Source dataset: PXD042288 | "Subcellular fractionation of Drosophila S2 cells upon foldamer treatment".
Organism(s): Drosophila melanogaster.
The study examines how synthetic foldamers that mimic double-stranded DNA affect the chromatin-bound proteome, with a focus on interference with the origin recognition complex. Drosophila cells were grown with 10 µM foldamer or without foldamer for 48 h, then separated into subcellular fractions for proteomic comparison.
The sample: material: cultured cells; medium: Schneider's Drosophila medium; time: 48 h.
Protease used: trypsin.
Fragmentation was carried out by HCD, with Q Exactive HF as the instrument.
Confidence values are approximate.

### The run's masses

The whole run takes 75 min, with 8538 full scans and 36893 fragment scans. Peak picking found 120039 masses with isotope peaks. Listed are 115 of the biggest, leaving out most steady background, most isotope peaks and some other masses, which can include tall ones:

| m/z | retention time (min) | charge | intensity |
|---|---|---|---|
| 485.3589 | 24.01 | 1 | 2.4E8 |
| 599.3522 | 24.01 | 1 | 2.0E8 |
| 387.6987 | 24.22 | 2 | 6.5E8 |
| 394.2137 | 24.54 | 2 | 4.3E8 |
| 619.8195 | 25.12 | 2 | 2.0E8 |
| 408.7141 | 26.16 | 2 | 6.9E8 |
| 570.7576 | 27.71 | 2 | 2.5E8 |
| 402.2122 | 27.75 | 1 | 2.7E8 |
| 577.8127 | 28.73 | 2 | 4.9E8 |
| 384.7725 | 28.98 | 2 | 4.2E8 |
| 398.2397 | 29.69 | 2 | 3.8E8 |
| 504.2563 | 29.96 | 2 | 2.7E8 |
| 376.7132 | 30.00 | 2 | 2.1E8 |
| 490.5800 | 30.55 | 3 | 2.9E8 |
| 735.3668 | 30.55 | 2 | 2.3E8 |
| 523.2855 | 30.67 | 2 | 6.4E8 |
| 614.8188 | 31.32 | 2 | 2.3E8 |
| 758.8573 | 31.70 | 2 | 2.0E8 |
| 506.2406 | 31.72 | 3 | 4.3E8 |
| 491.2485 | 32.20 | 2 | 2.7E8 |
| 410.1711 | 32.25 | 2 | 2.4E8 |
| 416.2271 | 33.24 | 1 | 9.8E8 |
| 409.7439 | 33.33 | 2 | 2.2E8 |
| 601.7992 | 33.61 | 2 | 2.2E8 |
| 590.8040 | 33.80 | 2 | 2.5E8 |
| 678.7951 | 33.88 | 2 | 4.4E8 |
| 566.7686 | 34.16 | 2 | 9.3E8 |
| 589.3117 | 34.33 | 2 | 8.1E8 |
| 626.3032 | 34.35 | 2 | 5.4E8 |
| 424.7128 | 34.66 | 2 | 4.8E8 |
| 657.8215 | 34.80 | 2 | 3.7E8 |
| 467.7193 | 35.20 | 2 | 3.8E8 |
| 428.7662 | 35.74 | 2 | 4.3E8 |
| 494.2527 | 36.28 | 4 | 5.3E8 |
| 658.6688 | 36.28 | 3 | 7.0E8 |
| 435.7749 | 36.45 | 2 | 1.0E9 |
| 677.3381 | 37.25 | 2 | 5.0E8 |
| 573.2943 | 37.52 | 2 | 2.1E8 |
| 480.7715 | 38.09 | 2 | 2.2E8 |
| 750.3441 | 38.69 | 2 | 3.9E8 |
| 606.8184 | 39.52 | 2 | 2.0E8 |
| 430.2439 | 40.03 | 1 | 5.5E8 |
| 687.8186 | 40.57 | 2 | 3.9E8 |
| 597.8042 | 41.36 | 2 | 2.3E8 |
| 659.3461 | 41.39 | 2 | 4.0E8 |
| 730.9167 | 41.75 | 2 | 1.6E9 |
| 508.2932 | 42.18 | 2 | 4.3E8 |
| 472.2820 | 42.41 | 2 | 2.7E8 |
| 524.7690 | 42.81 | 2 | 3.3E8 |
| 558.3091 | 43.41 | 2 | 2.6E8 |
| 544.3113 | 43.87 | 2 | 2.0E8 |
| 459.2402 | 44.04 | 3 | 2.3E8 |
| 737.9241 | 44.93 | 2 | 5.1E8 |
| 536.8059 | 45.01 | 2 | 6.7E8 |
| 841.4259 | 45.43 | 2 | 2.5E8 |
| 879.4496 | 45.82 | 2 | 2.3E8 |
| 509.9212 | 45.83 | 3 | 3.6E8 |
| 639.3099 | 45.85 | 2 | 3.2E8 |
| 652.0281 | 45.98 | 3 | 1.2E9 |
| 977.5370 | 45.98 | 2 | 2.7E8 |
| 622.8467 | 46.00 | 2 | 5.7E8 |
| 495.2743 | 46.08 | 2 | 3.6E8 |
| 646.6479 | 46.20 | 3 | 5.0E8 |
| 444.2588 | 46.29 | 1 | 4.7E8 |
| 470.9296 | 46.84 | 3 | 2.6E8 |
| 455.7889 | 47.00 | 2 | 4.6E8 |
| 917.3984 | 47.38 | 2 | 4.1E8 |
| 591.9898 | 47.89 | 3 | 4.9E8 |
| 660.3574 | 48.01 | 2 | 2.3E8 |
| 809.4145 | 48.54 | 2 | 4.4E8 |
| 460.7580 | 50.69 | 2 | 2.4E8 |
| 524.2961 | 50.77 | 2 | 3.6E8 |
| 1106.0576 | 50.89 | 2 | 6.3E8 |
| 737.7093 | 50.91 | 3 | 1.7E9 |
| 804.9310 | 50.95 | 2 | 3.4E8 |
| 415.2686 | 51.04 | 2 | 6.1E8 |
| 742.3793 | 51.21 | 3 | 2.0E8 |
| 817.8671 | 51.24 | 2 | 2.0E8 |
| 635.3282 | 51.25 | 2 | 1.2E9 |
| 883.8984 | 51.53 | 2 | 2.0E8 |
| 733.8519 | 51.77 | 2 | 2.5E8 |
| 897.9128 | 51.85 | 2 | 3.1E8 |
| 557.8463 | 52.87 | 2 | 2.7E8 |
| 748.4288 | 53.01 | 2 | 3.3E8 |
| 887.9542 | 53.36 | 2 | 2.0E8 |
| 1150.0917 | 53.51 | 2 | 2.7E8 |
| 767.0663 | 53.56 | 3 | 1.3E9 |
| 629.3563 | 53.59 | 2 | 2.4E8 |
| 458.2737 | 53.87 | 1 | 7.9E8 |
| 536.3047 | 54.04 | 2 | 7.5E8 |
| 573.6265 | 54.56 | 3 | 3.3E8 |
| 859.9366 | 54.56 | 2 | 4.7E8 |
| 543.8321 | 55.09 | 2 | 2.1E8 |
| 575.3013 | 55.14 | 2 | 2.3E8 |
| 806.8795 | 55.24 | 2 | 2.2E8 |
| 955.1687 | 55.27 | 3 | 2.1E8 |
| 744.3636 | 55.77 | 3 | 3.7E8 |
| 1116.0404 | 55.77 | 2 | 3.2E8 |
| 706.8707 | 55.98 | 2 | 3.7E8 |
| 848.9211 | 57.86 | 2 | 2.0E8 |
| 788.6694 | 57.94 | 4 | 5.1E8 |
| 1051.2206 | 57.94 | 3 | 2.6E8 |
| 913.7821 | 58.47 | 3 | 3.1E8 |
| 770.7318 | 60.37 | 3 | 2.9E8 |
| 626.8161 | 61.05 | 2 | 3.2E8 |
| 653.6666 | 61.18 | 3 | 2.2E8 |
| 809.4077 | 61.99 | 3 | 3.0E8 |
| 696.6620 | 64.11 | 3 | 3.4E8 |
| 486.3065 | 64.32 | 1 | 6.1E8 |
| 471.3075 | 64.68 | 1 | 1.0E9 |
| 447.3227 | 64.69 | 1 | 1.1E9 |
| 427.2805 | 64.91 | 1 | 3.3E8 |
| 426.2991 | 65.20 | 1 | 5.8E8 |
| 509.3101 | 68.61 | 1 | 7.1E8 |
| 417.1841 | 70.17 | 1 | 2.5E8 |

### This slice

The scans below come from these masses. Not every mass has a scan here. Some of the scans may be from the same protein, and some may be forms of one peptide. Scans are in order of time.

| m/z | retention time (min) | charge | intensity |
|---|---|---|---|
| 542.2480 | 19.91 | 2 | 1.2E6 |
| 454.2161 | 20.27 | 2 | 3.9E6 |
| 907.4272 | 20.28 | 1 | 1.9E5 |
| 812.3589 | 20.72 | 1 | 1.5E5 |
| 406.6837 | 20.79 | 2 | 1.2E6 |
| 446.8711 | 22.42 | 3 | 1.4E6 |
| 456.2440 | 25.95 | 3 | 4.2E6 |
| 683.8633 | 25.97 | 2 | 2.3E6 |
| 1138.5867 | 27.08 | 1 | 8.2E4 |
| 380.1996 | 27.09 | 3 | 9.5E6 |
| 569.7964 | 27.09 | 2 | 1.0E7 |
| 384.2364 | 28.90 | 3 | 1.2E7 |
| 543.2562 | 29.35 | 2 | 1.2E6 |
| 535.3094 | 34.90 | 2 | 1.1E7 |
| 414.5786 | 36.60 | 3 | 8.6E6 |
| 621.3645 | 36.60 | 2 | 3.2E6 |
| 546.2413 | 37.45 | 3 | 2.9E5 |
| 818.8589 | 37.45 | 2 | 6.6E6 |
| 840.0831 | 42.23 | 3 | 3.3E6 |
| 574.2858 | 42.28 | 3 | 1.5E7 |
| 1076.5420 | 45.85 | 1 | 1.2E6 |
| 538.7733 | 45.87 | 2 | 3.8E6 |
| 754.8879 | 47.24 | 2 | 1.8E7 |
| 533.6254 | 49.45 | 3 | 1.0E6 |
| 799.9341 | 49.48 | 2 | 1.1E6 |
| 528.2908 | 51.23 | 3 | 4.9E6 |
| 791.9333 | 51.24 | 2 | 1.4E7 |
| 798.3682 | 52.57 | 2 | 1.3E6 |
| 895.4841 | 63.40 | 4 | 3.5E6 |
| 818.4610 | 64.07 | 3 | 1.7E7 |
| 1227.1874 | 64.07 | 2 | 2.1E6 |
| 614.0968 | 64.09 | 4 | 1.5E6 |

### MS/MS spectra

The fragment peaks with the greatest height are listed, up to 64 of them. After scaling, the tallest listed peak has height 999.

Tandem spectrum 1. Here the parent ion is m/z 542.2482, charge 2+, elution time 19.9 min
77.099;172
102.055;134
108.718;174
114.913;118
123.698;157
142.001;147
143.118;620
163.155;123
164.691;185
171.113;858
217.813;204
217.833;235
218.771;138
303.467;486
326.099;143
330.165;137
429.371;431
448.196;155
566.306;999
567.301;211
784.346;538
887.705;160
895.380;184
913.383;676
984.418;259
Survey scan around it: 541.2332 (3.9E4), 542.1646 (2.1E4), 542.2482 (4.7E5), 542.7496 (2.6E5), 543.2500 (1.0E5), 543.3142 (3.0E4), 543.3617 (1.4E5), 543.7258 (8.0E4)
Candidates, best first:
  VAEGC[+58.0055]PGHQK, probability 90%
Peak identities: 566.31 (y5), 784.35 (y7), 913.38 (y8), 984.42 (y9), 171.11 (b2), 895.38 (y8-H2O), 448.20 (y8-H2O^2+), 143.12 (a2), 102.06 (E immonium)

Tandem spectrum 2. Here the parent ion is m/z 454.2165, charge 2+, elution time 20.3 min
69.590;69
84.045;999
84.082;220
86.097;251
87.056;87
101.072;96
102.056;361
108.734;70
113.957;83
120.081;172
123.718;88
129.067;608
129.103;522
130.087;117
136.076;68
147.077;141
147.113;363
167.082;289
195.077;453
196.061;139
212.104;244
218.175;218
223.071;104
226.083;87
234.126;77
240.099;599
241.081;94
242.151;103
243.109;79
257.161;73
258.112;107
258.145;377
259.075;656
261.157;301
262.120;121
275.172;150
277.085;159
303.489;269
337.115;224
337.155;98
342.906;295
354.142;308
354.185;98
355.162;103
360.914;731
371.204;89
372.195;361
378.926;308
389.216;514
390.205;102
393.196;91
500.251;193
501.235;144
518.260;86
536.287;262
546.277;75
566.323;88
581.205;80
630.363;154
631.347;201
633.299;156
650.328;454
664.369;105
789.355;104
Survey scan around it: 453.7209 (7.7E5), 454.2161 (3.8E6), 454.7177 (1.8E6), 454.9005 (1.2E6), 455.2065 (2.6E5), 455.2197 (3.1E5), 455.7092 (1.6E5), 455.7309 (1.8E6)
Candidates, best first:
  EQNFNQK, probability 99%
Peak identities: 147.11 (y1), 275.17 (y2), 389.22 (y3), 536.29 (y4), 650.33 (y5), 258.11 (b2), 129.10 (y1-H2O), 130.09 (y1-NH3), 257.16 (y2-H2O), 258.15 (y2-NH3), 371.20 (y3-H2O), 372.20 (y3-NH3), 633.30 (y5-NH3), 240.10 (b2-H2O), 241.08 (b2-NH3), 354.14 (b3-H2O), 102.06 (a1), 84.05 (E-H2O immonium), 84.08 (K-NH3 immonium), 87.06 (N immonium), 101.07 (Q immonium), 120.08 (F immonium)

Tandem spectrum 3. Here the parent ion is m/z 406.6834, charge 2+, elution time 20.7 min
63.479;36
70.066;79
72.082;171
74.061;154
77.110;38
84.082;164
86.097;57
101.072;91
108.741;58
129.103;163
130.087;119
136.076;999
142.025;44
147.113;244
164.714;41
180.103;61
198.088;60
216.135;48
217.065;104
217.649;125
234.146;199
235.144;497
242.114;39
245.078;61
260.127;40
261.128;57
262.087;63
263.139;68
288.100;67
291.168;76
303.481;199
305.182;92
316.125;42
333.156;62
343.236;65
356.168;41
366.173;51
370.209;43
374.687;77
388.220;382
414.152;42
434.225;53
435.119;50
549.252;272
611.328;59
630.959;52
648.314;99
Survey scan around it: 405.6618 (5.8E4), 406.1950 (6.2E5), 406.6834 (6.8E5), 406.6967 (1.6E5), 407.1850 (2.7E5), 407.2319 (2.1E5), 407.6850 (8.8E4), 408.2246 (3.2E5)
Candidates, best first:
  M[+15.9949]NYPGSK, probability 99%
Peak identities: 147.11 (y1), 234.15 (y2), 291.17 (y3), 388.22 (y4), 262.09 (b2), 129.10 (y1-H2O), 130.09 (y1-NH3), 216.14 (y2-H2O), 370.21 (y4-H2O), 198.09 (b2-CH4SO), 374.69 (p-CH4SO^2+), 242.11 (internal PGS), 70.07 (P immonium), 84.08 (K-NH3 immonium), 136.08 (Y immonium)

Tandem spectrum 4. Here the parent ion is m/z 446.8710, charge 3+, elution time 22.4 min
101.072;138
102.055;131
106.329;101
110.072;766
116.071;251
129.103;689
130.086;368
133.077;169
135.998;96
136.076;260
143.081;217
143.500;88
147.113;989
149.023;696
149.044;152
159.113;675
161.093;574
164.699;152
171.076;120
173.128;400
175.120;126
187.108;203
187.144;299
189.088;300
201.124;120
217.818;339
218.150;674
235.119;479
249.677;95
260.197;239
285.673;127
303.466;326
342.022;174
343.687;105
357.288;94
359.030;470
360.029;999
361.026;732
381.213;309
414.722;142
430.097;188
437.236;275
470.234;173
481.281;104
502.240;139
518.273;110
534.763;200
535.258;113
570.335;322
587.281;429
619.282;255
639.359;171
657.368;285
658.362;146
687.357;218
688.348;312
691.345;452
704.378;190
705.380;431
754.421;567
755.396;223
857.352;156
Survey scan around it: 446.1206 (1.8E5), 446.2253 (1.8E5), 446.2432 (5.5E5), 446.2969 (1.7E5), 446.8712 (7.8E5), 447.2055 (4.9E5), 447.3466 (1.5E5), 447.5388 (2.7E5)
Candidates, best first:
  TSEEHM[+15.9949]QVYAK, probability 80%
  anything else, probability 20%
Peak identities: 147.11 (y1), 218.15 (y2), 381.21 (y3), 619.28 (y10^2+), 189.09 (b2), 129.10 (y1-H2O), 130.09 (y1-NH3), 201.12 (y2-NH3), 502.24 (y8-H2O^2+), 587.28 (y10-CH4SO^2+), 171.08 (b2-H2O), 161.09 (a2), 101.07 (Q immonium), 102.06 (E immonium), 110.07 (H immonium), 136.08 (Y immonium)

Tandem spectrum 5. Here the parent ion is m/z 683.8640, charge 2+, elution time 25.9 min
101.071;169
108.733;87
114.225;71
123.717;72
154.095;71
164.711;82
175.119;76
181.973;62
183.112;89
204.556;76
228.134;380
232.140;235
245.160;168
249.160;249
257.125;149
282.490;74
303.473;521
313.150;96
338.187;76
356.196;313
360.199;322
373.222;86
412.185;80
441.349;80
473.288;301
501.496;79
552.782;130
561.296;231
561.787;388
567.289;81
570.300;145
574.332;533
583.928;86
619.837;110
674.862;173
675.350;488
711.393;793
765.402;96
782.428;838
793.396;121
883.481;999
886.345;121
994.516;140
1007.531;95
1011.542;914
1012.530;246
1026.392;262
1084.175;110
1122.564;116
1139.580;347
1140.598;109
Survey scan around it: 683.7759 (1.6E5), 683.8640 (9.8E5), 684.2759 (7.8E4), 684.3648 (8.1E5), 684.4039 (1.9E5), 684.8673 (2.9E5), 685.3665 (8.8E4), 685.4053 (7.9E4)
Candidates, best first:
  AGVQQTAHTIQGR, probability 99%
Peak identities: 175.12 (y1), 232.14 (y2), 360.20 (y3), 473.29 (y4), 574.33 (y5), 711.39 (y6), 782.43 (y7), 883.48 (y8), 1011.54 (y9), 1139.58 (y10), 570.30 (y10^2+), 619.84 (y11^2+), 228.13 (b3), 356.20 (b4), 793.40 (b8), 1007.53 (b10), 765.40 (y7-NH3), 994.52 (y9-NH3), 1122.56 (y10-NH3), 561.30 (y10-H2O^2+), 561.79 (y10-NH3^2+), 338.19 (b4-H2O), 567.29 (b6-H2O), 101.07 (a2), 674.86 (p-H2O^2+), 675.35 (p-NH3^2+), 257.13 (internal QQ)

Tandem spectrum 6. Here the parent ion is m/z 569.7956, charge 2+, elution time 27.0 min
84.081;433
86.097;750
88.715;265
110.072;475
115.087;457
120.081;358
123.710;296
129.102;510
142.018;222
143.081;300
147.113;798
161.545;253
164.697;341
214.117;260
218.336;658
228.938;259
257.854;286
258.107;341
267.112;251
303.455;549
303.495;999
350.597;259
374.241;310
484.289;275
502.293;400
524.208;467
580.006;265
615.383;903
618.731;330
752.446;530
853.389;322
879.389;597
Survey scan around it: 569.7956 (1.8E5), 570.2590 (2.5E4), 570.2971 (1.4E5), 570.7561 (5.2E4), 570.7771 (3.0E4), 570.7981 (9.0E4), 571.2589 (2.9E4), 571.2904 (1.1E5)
Candidates, best first:
  AADEHLQNLK, probability 99%
Peak identities: 147.11 (y1), 374.24 (y3), 502.29 (y4), 615.38 (y5), 752.45 (y6), 143.08 (b2), 258.11 (b3), 524.21 (b5), 879.39 (b8), 129.10 (y1-H2O), 484.29 (y4-H2O), 115.09 (a2), 84.08 (K-NH3 immonium), 86.10 (L/I immonium), 110.07 (H immonium)

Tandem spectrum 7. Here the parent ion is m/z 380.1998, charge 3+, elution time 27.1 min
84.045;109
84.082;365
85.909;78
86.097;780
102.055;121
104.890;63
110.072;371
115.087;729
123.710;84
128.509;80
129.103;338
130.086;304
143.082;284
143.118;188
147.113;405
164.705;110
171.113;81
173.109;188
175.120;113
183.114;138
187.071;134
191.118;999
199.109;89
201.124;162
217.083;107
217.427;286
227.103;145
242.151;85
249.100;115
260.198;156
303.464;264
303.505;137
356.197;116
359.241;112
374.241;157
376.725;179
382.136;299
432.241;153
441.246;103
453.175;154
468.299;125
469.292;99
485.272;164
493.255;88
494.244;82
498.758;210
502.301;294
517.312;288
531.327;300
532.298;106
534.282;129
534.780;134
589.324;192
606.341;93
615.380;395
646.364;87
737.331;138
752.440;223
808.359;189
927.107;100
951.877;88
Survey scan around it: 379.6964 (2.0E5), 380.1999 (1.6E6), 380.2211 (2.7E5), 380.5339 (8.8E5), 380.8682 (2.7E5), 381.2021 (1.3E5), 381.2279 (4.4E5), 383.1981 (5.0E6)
The same neutral mass as scan 6, in a different charge state and at about the same time. Recurring here: scan 6's b2, y1, y3, y4, y5 and y6.
Candidates, best first:
  AADEHLQNLK, probability 99%
Peak identities: 147.11 (y1), 260.20 (y2), 374.24 (y3), 502.30 (y4), 615.38 (y5), 752.44 (y6), 376.73 (y6^2+), 441.25 (y7^2+), 498.76 (y8^2+), 534.28 (y9^2+), 143.08 (b2), 129.10 (y1-H2O), 130.09 (y1-NH3), 485.27 (y4-NH3), 432.24 (y7-H2O^2+), 115.09 (a2), 187.07 (internal AD), 242.15 (internal LQ), 382.14 (internal DEH), 453.18 (internal ADEH), 493.26 (internal HLQN), 84.05 (E-H2O immonium), 84.08 (K-NH3 immonium), 86.10 (L/I immonium), 102.06 (E immonium), 110.07 (H immonium), 534.78 (y9^2+ 13C)

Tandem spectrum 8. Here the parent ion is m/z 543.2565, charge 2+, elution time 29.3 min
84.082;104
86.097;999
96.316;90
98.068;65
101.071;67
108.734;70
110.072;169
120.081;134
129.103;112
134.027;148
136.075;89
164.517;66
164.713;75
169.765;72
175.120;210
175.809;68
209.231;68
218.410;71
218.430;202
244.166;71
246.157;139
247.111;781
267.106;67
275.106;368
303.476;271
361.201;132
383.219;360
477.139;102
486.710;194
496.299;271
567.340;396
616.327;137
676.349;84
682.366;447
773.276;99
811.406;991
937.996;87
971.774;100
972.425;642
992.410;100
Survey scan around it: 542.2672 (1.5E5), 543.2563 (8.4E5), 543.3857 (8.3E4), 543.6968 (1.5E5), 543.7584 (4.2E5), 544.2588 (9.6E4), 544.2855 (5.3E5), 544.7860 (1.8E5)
Candidates, best first:
  LC[+58.0055]EDAIHAR, probability 90%
Peak identities: 175.12 (y1), 246.16 (y2), 383.22 (y3), 496.30 (y4), 567.34 (y5), 682.37 (y6), 811.41 (y7), 972.43 (y8), 486.71 (y8^2+), 275.11 (b2), 247.11 (a2), 86.10 (L/I immonium), 110.07 (H immonium)

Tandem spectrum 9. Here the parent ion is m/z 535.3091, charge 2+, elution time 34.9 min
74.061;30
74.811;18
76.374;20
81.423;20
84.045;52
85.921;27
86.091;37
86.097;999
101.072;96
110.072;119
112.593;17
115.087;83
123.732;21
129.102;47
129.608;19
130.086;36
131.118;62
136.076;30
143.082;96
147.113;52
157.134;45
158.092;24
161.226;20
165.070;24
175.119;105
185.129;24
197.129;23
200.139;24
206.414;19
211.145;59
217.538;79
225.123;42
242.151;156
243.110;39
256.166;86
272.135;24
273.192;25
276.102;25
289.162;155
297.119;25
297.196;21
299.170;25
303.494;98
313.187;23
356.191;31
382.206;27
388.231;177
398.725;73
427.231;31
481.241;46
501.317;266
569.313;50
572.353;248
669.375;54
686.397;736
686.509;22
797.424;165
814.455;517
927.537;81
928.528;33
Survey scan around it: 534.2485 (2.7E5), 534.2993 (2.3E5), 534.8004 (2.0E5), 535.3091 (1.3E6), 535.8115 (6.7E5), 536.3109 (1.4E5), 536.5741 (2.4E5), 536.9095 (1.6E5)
Candidates, best first:
  AAIQNALVNR, probability 99%
Peak identities: 175.12 (y1), 289.16 (y2), 388.23 (y3), 501.32 (y4), 572.35 (y5), 686.40 (y6), 814.46 (y7), 927.54 (y8), 143.08 (b2), 256.17 (b3), 569.31 (b6), 158.09 (y1-NH3), 272.14 (y2-NH3), 669.38 (y6-NH3), 797.42 (y7-NH3), 481.24 (b5-NH3), 115.09 (a2), 157.13 (internal AI-CO), 185.13 (internal AI), 242.15 (internal IQ), 243.11 (internal QN), 299.17 (internal NAL), 313.19 (internal AIQ), 356.19 (internal IQN), 427.23 (internal AIQN), 84.05 (Q-NH3 immonium), 86.10 (L/I immonium), 101.07 (Q immonium)

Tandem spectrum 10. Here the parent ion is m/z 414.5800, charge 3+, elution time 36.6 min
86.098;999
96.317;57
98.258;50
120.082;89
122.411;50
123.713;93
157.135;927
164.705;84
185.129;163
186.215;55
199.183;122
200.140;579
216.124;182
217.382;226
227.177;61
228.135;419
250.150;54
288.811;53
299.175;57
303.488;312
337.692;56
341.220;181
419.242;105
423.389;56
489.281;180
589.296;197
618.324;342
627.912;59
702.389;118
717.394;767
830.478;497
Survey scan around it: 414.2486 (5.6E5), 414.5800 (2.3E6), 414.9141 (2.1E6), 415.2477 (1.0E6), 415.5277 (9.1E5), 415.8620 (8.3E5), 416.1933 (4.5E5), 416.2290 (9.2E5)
Candidates, best first:
  AINLIVEEGRK, probability 99%
Peak identities: 489.28 (y4), 618.32 (y5), 717.39 (y6), 830.48 (y7), 185.13 (b2), 299.18 (b3), 157.14 (a2), 199.18 (internal LI-CO), 200.14 (internal IN-CO), 227.18 (internal LI), 228.14 (internal IN), 341.22 (internal INL), 86.10 (L/I immonium)

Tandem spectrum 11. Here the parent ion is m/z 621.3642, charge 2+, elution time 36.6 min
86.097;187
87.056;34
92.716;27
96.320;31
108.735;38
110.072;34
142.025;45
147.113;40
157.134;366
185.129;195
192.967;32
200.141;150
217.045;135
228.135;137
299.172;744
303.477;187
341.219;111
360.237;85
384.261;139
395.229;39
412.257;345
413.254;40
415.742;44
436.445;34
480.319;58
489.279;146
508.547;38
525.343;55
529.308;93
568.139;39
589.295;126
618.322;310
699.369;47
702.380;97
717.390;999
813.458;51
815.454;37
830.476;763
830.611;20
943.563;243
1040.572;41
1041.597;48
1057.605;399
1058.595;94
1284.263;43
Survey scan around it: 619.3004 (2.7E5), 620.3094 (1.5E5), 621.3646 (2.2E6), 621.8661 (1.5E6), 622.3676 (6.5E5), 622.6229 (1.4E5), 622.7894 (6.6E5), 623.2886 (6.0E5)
Same neutral mass as scan 10, at another charge and at about the same time. The peaks in common include that scan's b2, b3, y4, y5, y6 and y7.
Candidates, best first:
  AINLIVEEGRK, probability 99%
Peak identities: 147.11 (y1), 360.24 (y3), 489.28 (y4), 618.32 (y5), 717.39 (y6), 830.48 (y7), 415.74 (y7^2+), 943.56 (y8), 1057.61 (y9), 529.31 (y9^2+), 185.13 (b2), 299.17 (b3), 412.26 (b4), 525.34 (b5), 813.46 (y7-NH3), 1040.57 (y9-NH3), 395.23 (b4-NH3), 157.13 (a2), 384.26 (a4), 200.14 (internal IN-CO), 228.14 (internal IN), 341.22 (internal INL), 86.10 (L/I immonium), 87.06 (N immonium)

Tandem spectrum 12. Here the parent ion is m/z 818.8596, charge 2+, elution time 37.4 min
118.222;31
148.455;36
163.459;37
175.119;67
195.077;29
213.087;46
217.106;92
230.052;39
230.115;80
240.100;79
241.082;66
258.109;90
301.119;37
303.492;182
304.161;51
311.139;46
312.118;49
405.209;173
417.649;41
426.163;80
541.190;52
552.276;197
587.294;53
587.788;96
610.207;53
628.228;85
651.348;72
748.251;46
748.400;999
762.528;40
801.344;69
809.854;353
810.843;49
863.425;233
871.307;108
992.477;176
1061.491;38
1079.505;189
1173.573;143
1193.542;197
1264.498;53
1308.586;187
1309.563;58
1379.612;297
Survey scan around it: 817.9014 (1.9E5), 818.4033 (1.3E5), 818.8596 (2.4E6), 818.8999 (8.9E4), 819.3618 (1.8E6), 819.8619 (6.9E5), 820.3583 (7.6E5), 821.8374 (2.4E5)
Candidates, best first:
  QEADNSEDPVFTER, probability 99%
Peak identities: 175.12 (y1), 304.16 (y2), 405.21 (y3), 552.28 (y4), 651.35 (y5), 748.40 (y6), 863.43 (y7), 992.48 (y8), 1079.51 (y9), 1193.54 (y10), 1308.59 (y11), 1379.61 (y12), 258.11 (b2), 1061.49 (y9-H2O), 240.10 (b2-H2O), 241.08 (b2-NH3), 311.14 (b3-H2O), 312.12 (b3-NH3), 426.16 (b4-H2O), 541.19 (b5-NH3), 628.23 (b6-NH3), 871.31 (b8-H2O), 230.12 (a2), 809.85 (p-H2O^2+), 213.09 (internal DP)

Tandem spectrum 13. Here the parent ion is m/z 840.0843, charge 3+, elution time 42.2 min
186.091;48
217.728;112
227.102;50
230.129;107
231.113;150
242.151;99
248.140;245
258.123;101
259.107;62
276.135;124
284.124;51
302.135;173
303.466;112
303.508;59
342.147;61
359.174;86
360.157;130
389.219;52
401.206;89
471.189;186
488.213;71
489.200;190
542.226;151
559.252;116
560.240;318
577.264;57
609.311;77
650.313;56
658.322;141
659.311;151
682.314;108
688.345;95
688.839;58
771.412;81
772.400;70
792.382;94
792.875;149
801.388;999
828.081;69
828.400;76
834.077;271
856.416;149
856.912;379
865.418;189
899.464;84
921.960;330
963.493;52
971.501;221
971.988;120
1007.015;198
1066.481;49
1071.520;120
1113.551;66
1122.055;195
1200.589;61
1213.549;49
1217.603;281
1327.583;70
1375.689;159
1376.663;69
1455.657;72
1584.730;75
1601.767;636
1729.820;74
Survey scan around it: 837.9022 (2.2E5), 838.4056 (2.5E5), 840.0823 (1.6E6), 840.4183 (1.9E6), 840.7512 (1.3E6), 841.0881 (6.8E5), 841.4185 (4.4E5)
Candidates, best first:
  QFTEAVLQPEGTPGREQNFNQK, probability 99%
Peak identities: 389.22 (y3), 1217.60 (y10), 609.31 (y10^2+), 1375.69 (y12), 688.35 (y12^2+), 1601.77 (y14), 801.39 (y14^2+), 1729.82 (y15), 865.42 (y15^2+), 921.96 (y16^2+), 971.50 (y17^2+), 1007.02 (y18^2+), 1071.52 (y19^2+), 1122.06 (y20^2+), 276.14 (b2), 577.26 (b5), 1200.59 (b11), 1584.73 (y14-NH3), 792.38 (y14-H2O^2+), 792.88 (y14-NH3^2+), 856.42 (y15-H2O^2+), 856.91 (y15-NH3^2+), 258.12 (b2-H2O), 259.11 (b2-NH3), 359.17 (b3-H2O), 360.16 (b3-NH3), 488.21 (b4-H2O), 489.20 (b4-NH3), 559.25 (b5-H2O), 560.24 (b5-NH3), 658.32 (b6-H2O), 659.31 (b6-NH3), 771.41 (b7-H2O), 772.40 (b7-NH3), 899.46 (b8-H2O), 1113.55 (b20-H2O^2+), 248.14 (a2), 834.08 (p-H2O^3+), 227.10 (internal PE), 242.15 (internal LQ), 284.12 (internal PEG), 302.14 (internal TEA), 401.21 (internal TEAV)

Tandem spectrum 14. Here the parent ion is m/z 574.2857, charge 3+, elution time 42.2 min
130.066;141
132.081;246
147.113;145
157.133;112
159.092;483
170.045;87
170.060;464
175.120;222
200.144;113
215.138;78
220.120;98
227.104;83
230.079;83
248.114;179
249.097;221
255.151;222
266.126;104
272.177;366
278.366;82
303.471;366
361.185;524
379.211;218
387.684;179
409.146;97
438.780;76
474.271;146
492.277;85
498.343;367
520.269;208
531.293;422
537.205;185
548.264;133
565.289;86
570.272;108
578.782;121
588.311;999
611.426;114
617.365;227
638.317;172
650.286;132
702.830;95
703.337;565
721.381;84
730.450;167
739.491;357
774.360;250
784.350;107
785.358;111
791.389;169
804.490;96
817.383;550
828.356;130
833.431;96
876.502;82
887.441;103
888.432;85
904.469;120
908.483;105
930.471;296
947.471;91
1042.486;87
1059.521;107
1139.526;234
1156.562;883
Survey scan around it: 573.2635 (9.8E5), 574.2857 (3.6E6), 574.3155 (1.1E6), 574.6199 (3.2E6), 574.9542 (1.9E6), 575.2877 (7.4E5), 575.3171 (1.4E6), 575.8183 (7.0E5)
Candidates, best first:
  WLQHPEINDGGLGER, probability 99%
Peak identities: 175.12 (y1), 361.19 (y3), 474.27 (y4), 531.29 (y5), 588.31 (y6), 703.34 (y7), 817.38 (y8), 930.47 (y9), 1059.52 (y10), 1156.56 (y11), 578.78 (y11^2+), 565.29 (b4), 791.39 (b6), 904.47 (b7), 1042.49 (y10-NH3), 1139.53 (y11-NH3), 570.27 (y11-NH3^2+), 638.32 (y12-H2O^2+), 702.83 (y13-NH3^2+), 548.26 (b4-NH3), 774.36 (b6-NH3), 387.68 (b6-NH3^2+), 887.44 (b7-NH3), 272.18 (a2), 227.10 (internal PE), 230.08 (internal ND), 266.13 (internal QH), 379.21 (internal LQH), 159.09 (W immonium)

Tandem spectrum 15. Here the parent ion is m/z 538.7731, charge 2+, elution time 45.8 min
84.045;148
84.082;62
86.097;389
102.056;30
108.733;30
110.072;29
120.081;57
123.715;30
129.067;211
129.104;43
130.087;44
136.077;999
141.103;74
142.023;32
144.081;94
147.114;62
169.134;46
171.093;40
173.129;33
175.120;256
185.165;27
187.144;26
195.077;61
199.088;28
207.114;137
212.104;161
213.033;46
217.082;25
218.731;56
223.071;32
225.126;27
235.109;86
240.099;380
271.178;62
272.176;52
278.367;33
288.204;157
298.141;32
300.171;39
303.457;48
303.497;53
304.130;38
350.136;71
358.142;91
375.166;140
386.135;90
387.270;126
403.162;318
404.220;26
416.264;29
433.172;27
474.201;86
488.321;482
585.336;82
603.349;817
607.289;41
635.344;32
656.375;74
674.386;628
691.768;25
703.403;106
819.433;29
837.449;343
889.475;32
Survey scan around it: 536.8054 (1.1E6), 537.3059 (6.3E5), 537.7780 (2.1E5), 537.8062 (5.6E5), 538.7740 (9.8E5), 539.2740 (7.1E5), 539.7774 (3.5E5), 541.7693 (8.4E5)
Candidates, best first:
  [-17.0265]-QQYADTVLR, probability 99%
Peak identities: 175.12 (y1), 288.20 (y2), 387.27 (y3), 488.32 (y4), 603.35 (y5), 674.39 (y6), 837.45 (y7), 240.10 (b2), 403.16 (b3), 474.20 (b4), 271.18 (y2-NH3), 585.34 (y5-H2O), 656.38 (y6-H2O), 819.43 (y7-H2O), 223.07 (b2-NH3), 386.14 (b3-NH3), 84.05 (a1), 212.10 (a2), 375.17 (a3), 207.11 (internal YA-CO), 217.08 (internal DT), 235.11 (internal YA), 350.14 (internal YAD), 86.10 (L/I immonium), 136.08 (Y immonium)

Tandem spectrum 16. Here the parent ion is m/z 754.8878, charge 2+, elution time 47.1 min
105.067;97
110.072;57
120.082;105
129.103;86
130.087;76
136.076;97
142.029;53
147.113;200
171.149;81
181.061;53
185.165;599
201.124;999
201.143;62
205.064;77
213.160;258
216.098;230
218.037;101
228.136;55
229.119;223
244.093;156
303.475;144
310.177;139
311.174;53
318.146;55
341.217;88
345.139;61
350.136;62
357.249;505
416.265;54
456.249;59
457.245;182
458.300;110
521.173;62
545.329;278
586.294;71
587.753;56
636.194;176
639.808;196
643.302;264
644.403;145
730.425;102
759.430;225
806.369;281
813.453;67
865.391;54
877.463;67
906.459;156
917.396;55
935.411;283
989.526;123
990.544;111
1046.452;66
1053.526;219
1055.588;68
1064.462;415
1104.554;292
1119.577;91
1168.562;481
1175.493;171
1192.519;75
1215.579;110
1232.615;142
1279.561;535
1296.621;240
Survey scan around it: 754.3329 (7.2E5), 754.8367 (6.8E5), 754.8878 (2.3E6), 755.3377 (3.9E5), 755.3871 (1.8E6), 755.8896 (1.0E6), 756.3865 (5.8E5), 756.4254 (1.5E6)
Candidates, best first:
  IVQDFM[+15.9949]DVSTPLK, probability 99%
Peak identities: 147.11 (y1), 357.25 (y3), 458.30 (y4), 545.33 (y5), 644.40 (y6), 759.43 (y7), 906.46 (y8), 1053.53 (y9), 1168.56 (y10), 1296.62 (y11), 213.16 (b2), 341.22 (b3), 456.25 (b4), 865.39 (b7), 129.10 (y1-H2O), 130.09 (y1-NH3), 1232.62 (y11-CH4SO), 639.81 (y11-H2O^2+), 586.29 (b5-NH3), 185.17 (a2), 120.08 (F immonium)

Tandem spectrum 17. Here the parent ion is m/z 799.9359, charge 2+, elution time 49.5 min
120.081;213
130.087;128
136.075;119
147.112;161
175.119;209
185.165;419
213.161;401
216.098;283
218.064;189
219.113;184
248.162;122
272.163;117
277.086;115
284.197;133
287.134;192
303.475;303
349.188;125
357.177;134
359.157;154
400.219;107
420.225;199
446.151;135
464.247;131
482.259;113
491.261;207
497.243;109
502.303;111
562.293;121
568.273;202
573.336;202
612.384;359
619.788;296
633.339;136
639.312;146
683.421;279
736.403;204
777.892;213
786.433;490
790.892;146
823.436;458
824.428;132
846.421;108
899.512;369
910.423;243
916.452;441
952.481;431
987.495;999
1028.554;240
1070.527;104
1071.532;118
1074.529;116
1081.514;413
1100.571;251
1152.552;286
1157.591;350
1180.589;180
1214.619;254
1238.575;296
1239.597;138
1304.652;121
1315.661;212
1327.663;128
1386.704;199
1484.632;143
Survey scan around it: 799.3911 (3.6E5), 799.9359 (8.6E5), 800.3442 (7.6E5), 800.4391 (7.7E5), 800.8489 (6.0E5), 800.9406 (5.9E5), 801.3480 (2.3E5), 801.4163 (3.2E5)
Candidates, best first:
  LVATNIADPAAAAAW[+15.9949]K, probability 90%
Peak identities: 147.11 (y1), 349.19 (y2), 420.23 (y3), 491.26 (y4), 562.29 (y5), 633.34 (y6), 916.45 (y9), 987.50 (y10), 1100.57 (y11), 1214.62 (y12), 1315.66 (y13), 1386.70 (y14), 213.16 (b2), 284.20 (b3), 612.38 (b6), 683.42 (b7), 130.09 (y1-NH3), 482.26 (b5-NH3), 185.17 (a2), 272.16 (internal VAT), 287.13 (internal ATN), 400.22 (internal ATNI)

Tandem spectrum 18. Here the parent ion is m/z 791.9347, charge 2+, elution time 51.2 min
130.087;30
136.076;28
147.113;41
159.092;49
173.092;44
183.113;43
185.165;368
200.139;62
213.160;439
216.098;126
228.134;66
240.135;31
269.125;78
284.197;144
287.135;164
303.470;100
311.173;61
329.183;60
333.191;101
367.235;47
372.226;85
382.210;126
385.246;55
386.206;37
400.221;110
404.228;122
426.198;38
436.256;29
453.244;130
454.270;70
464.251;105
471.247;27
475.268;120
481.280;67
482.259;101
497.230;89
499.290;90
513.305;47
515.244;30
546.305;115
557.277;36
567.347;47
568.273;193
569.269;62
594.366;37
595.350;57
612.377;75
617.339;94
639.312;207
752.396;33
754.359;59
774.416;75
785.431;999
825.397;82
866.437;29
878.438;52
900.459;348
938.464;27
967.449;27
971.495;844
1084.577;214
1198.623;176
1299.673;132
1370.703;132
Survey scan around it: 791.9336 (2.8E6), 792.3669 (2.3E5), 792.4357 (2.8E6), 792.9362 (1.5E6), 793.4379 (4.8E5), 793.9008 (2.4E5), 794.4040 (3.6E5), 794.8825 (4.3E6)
Relative to scan 17, this peptide measures about 16.00 Da lighter. Shared peaks include scan 17's b2, b3, b6 and y1. Moved by the same mass: scan 17's y2 to 333.19, y3 to 404.23, y4 to 475.27, y6 to 617.34, y9 to 900.46.
Candidates, best first:
  LVATNIADPAAAAAWK, probability 99%
Peak identities: 147.11 (y1), 333.19 (y2), 404.23 (y3), 475.27 (y4), 546.31 (y5), 617.34 (y6), 785.43 (y8), 900.46 (y9), 971.50 (y10), 1084.58 (y11), 1198.62 (y12), 1299.67 (y13), 1370.70 (y14), 213.16 (b2), 284.20 (b3), 385.25 (b4), 499.29 (b5), 612.38 (b6), 130.09 (y1-NH3), 367.24 (b4-H2O), 481.28 (b5-H2O), 482.26 (b5-NH3), 594.37 (b6-H2O), 595.35 (b6-NH3), 185.17 (a2), 173.09 (internal AT), 200.14 (internal NI-CO), 216.10 (internal TN), 228.13 (internal NI), 240.14 (internal PAA), 269.13 (internal ATN-H2O), 287.14 (internal ATN), 311.17 (internal PAAA), 329.18 (internal TNI), 382.21 (internal PAAAA), 386.21 (internal VATN), 400.22 (internal ATNI), 453.24 (internal PAAAAA), 159.09 (W immonium)

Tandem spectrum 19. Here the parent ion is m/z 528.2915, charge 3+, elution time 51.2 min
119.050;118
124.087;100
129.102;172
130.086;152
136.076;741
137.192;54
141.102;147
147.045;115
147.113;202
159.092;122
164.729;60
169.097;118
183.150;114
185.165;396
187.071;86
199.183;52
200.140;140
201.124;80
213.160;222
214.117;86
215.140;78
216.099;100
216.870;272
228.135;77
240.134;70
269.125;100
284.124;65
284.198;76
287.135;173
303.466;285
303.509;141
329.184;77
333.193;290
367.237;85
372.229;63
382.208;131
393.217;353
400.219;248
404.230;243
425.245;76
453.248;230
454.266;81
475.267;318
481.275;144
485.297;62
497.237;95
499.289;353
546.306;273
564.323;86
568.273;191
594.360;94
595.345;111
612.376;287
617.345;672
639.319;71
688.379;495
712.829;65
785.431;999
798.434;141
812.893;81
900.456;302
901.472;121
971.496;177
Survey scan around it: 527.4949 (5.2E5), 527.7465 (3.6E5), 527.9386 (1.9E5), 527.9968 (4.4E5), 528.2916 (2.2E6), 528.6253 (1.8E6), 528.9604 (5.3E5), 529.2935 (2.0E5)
Same neutral mass as scan 18, in a different charge state and at about the same time. Shared peaks include that scan's y2, y3, y4, y5, y6, y8, y9 and y10.
Candidates, best first:
  LVATNIADPAAAAAWK, probability 99%
Peak identities: 147.11 (y1), 333.19 (y2), 404.23 (y3), 475.27 (y4), 546.31 (y5), 617.35 (y6), 688.38 (y7), 785.43 (y8), 393.22 (y8^2+), 900.46 (y9), 971.50 (y10), 213.16 (b2), 284.20 (b3), 499.29 (b5), 612.38 (b6), 798.43 (b8), 129.10 (y1-H2O), 130.09 (y1-NH3), 367.24 (b4-H2O), 481.28 (b5-H2O), 594.36 (b6-H2O), 595.35 (b6-NH3), 185.17 (a2), 141.10 (internal PA-CO), 169.10 (internal PA), 187.07 (internal AD), 200.14 (internal NI-CO), 216.10 (internal TN), 228.14 (internal NI), 240.13 (internal PAA), 269.13 (internal ATN-H2O), 284.12 (internal ADP), 287.14 (internal ATN), 329.18 (internal TNI), 382.21 (internal PAAAA), 400.22 (internal ATNI), 453.25 (internal PAAAAA), 159.09 (W immonium)

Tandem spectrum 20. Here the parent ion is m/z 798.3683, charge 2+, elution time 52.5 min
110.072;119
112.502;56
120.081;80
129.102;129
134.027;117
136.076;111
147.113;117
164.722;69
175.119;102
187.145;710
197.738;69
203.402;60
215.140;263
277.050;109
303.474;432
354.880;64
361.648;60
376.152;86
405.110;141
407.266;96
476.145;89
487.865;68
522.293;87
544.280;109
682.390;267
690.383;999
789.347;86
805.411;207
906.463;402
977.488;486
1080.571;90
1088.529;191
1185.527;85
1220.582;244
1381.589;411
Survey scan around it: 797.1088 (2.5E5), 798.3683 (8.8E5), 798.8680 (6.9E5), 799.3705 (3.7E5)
Candidates, best first:
  TLC[+58.0055]DQATDPADFIK, probability 90%
Peak identities: 147.11 (y1), 407.27 (y3), 522.29 (y4), 690.38 (y6), 805.41 (y7), 906.46 (y8), 977.49 (y9), 1220.58 (y11), 1381.59 (y12), 215.14 (b2), 376.15 (b3), 129.10 (y1-H2O), 1088.53 (y10-NH3), 544.28 (y10-H2O^2+), 187.15 (a2), 277.05 (internal C[+58.0055]D), 405.11 (internal C[+58.0055]DQ), 476.15 (internal C[+58.0055]DQA), 120.08 (F immonium)

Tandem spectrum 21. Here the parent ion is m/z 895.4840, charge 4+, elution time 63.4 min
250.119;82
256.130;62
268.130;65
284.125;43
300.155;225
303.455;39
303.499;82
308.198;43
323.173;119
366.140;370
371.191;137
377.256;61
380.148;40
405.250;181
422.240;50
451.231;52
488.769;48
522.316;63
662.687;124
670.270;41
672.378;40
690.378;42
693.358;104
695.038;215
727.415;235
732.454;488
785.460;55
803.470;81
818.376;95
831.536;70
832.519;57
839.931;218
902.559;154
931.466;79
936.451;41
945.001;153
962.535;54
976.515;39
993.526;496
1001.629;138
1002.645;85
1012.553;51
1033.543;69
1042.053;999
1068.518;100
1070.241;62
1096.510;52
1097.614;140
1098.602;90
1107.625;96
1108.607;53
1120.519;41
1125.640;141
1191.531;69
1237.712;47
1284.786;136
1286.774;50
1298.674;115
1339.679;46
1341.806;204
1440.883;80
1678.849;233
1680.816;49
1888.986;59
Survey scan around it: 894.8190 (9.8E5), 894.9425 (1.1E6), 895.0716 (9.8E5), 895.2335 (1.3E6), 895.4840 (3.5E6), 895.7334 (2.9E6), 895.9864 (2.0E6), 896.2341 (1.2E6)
Candidates, best first:
  DAIAPPQPPPLPTSLPPPIPELSALHLSNQNAER via the M+1 peak, probability 90%
Peak identities: 818.38 (y7), 931.47 (y8), 1068.52 (y9), 1339.68 (y12), 1678.85 (y15), 839.93 (y15^2+), 1888.99 (y17), 945.00 (y17^2+), 993.53 (y18^2+), 662.69 (y18^3+), 1042.05 (y19^2+), 695.04 (y19^3+), 1098.60 (y20^2+), 962.54 (y27^3+), 300.16 (b3), 371.19 (b4), 693.36 (b7), 1097.61 (b11), 1033.54 (y19-NH3^2+), 308.20 (internal PPL), 323.17 (internal PPQ), 405.25 (internal PPPL)

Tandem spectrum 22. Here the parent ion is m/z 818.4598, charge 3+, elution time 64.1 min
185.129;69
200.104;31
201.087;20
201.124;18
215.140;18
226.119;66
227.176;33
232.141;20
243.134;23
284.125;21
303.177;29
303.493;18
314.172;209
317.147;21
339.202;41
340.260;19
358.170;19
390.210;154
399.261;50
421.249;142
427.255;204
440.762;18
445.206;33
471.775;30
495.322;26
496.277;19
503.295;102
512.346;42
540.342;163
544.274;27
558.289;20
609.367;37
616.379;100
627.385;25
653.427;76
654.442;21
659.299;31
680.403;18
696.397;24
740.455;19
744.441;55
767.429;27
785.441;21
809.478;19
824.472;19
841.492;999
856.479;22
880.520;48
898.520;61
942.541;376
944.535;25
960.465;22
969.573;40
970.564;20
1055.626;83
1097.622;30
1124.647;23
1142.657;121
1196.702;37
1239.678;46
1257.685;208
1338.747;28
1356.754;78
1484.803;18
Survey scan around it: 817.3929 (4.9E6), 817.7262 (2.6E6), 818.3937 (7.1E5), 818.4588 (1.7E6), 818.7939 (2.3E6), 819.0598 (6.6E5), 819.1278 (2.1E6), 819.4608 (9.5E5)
Candidates, best first:
  IAEILLSSAAQVDSLTPQLISAGR, probability 99%
Peak identities: 232.14 (y2), 303.18 (y3), 390.21 (y4), 503.30 (y5), 616.38 (y6), 744.44 (y7), 841.49 (y8), 421.25 (y8^2+), 942.54 (y9), 471.78 (y9^2+), 1055.63 (y10), 1142.66 (y11), 1257.69 (y12), 1356.75 (y13), 1484.80 (y14), 185.13 (b2), 314.17 (b3), 427.26 (b4), 540.34 (b5), 653.43 (b6), 740.46 (b7), 898.52 (b9), 969.57 (b10), 1097.62 (b11), 1196.70 (b12), 824.47 (y8-NH3), 1124.65 (y11-H2O), 1239.68 (y12-H2O), 1338.75 (y13-H2O), 809.48 (b8-H2O), 880.52 (b9-H2O), 399.26 (a4), 512.35 (a5), 200.10 (internal AQ), 201.09 (internal AE), 201.12 (internal LS), 215.14 (internal LT), 226.12 (internal PQ), 227.18 (internal IL), 243.13 (internal EI), 317.15 (internal SSAA), 339.20 (internal PQL), 340.26 (internal ILL), 358.17 (internal SAAQ)

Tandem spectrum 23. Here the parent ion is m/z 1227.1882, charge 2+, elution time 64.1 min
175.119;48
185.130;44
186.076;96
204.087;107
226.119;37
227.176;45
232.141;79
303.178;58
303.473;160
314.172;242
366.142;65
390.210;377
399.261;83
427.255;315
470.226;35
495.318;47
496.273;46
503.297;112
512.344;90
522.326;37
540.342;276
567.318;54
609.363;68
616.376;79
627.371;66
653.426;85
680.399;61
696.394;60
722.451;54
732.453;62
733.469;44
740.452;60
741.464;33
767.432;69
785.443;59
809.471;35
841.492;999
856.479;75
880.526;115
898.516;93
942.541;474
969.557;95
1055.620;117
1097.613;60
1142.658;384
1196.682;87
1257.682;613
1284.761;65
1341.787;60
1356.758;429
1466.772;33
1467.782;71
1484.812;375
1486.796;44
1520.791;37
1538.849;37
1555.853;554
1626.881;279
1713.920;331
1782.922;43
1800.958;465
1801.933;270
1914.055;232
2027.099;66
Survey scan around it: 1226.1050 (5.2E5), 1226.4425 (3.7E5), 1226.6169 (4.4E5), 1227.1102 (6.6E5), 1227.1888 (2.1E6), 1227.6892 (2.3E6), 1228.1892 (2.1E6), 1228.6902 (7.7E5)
Same neutral mass as scan 22, at another charge and at about the same time. Shared peaks include that scan's y6, y8, y9, y10, y11, y12, y13 and y14.
Candidates, best first:
  IAEILLSSAAQVDSLTPQLISAGR, probability 99%
Peak identities: 175.12 (y1), 232.14 (y2), 303.18 (y3), 390.21 (y4), 503.30 (y5), 616.38 (y6), 841.49 (y8), 942.54 (y9), 1055.62 (y10), 1142.66 (y11), 1257.68 (y12), 1356.76 (y13), 1484.81 (y14), 1555.85 (y15), 1626.88 (y16), 1713.92 (y17), 1800.96 (y18), 1914.06 (y19), 2027.10 (y20), 185.13 (b2), 314.17 (b3), 427.26 (b4), 540.34 (b5), 653.43 (b6), 740.45 (b7), 898.52 (b9), 969.56 (b10), 1097.61 (b11), 1196.68 (b12), 1466.77 (y14-H2O), 1467.78 (y14-NH3), 1782.92 (y18-H2O), 522.33 (b5-H2O), 722.45 (b7-H2O), 809.47 (b8-H2O), 880.53 (b9-H2O), 399.26 (a4), 512.34 (a5), 226.12 (internal PQ), 227.18 (internal IL)

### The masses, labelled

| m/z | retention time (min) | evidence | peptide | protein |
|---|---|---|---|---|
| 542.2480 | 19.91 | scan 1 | VAEGC[+58.0055]PGHQK | Vinc |
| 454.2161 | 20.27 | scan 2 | EQNFNQK | Vinc |
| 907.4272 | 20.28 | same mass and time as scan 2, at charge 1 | EQNFNQK | Vinc |
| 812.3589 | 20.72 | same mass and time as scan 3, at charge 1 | M[+15.9949]NYPGSK | Vinc |
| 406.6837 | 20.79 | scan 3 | M[+15.9949]NYPGSK | Vinc |
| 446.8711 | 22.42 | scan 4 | TSEEHM[+15.9949]QVYAK (uncertain) | Vinc, if the peptide is right |
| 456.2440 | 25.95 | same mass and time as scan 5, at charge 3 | AGVQQTAHTIQGR | Vinc |
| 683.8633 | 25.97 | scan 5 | AGVQQTAHTIQGR | Vinc |
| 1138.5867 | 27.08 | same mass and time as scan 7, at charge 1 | AADEHLQNLK | Vinc |
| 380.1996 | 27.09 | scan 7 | AADEHLQNLK | Vinc |
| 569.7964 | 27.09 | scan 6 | AADEHLQNLK | Vinc |
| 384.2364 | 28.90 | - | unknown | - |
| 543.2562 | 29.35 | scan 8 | LC[+58.0055]EDAIHAR | Vinc |
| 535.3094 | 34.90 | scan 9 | AAIQNALVNR | Vinc |
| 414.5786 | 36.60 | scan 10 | AINLIVEEGRK | Vinc |
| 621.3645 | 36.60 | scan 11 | AINLIVEEGRK | Vinc |
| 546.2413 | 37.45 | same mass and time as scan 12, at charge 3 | QEADNSEDPVFTER | Vinc |
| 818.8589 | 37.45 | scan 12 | QEADNSEDPVFTER | Vinc |
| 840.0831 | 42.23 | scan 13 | QFTEAVLQPEGTPGREQNFNQK | Vinc |
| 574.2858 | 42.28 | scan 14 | WLQHPEINDGGLGER | Vinc |
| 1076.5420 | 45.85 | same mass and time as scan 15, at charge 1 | [-17.0265]-QQYADTVLR | Vinc |
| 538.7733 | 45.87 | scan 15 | [-17.0265]-QQYADTVLR | Vinc |
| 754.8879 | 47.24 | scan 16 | IVQDFM[+15.9949]DVSTPLK | Vinc |
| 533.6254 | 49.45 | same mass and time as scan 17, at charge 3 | LVATNIADPAAAAAW[+15.9949]K | Vinc |
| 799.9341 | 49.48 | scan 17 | LVATNIADPAAAAAW[+15.9949]K | Vinc |
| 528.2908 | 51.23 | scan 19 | LVATNIADPAAAAAWK | Vinc |
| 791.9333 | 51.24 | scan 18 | LVATNIADPAAAAAWK | Vinc |
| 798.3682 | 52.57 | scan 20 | TLC[+58.0055]DQATDPADFIK | Vinc |
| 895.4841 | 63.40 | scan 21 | DAIAPPQPPPLPTSLPPPIPELSALHLSNQNAER via the M+1 peak | Vinc |
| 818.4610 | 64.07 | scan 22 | IAEILLSSAAQVDSLTPQLISAGR | Vinc |
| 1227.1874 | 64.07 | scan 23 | IAEILLSSAAQVDSLTPQLISAGR | Vinc |
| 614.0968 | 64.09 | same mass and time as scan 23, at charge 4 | IAEILLSSAAQVDSLTPQLISAGR | Vinc |

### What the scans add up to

- Scans 1, 2, 3, 5, 6, 7, 8, 9, 10, 11, 12, 13, 14, 15, 16, 17, 18, 19, 20, 21, 22 and 23: 17 peptides of Vinculin (Vinc, O46037). These scans cover residues 376-388, 395-430, 470-514, 543-566, 569-594, 597-610, 622-630, 655-668, 689-704 and 719-752 of its 961 residues. Scan 4 may belong here too.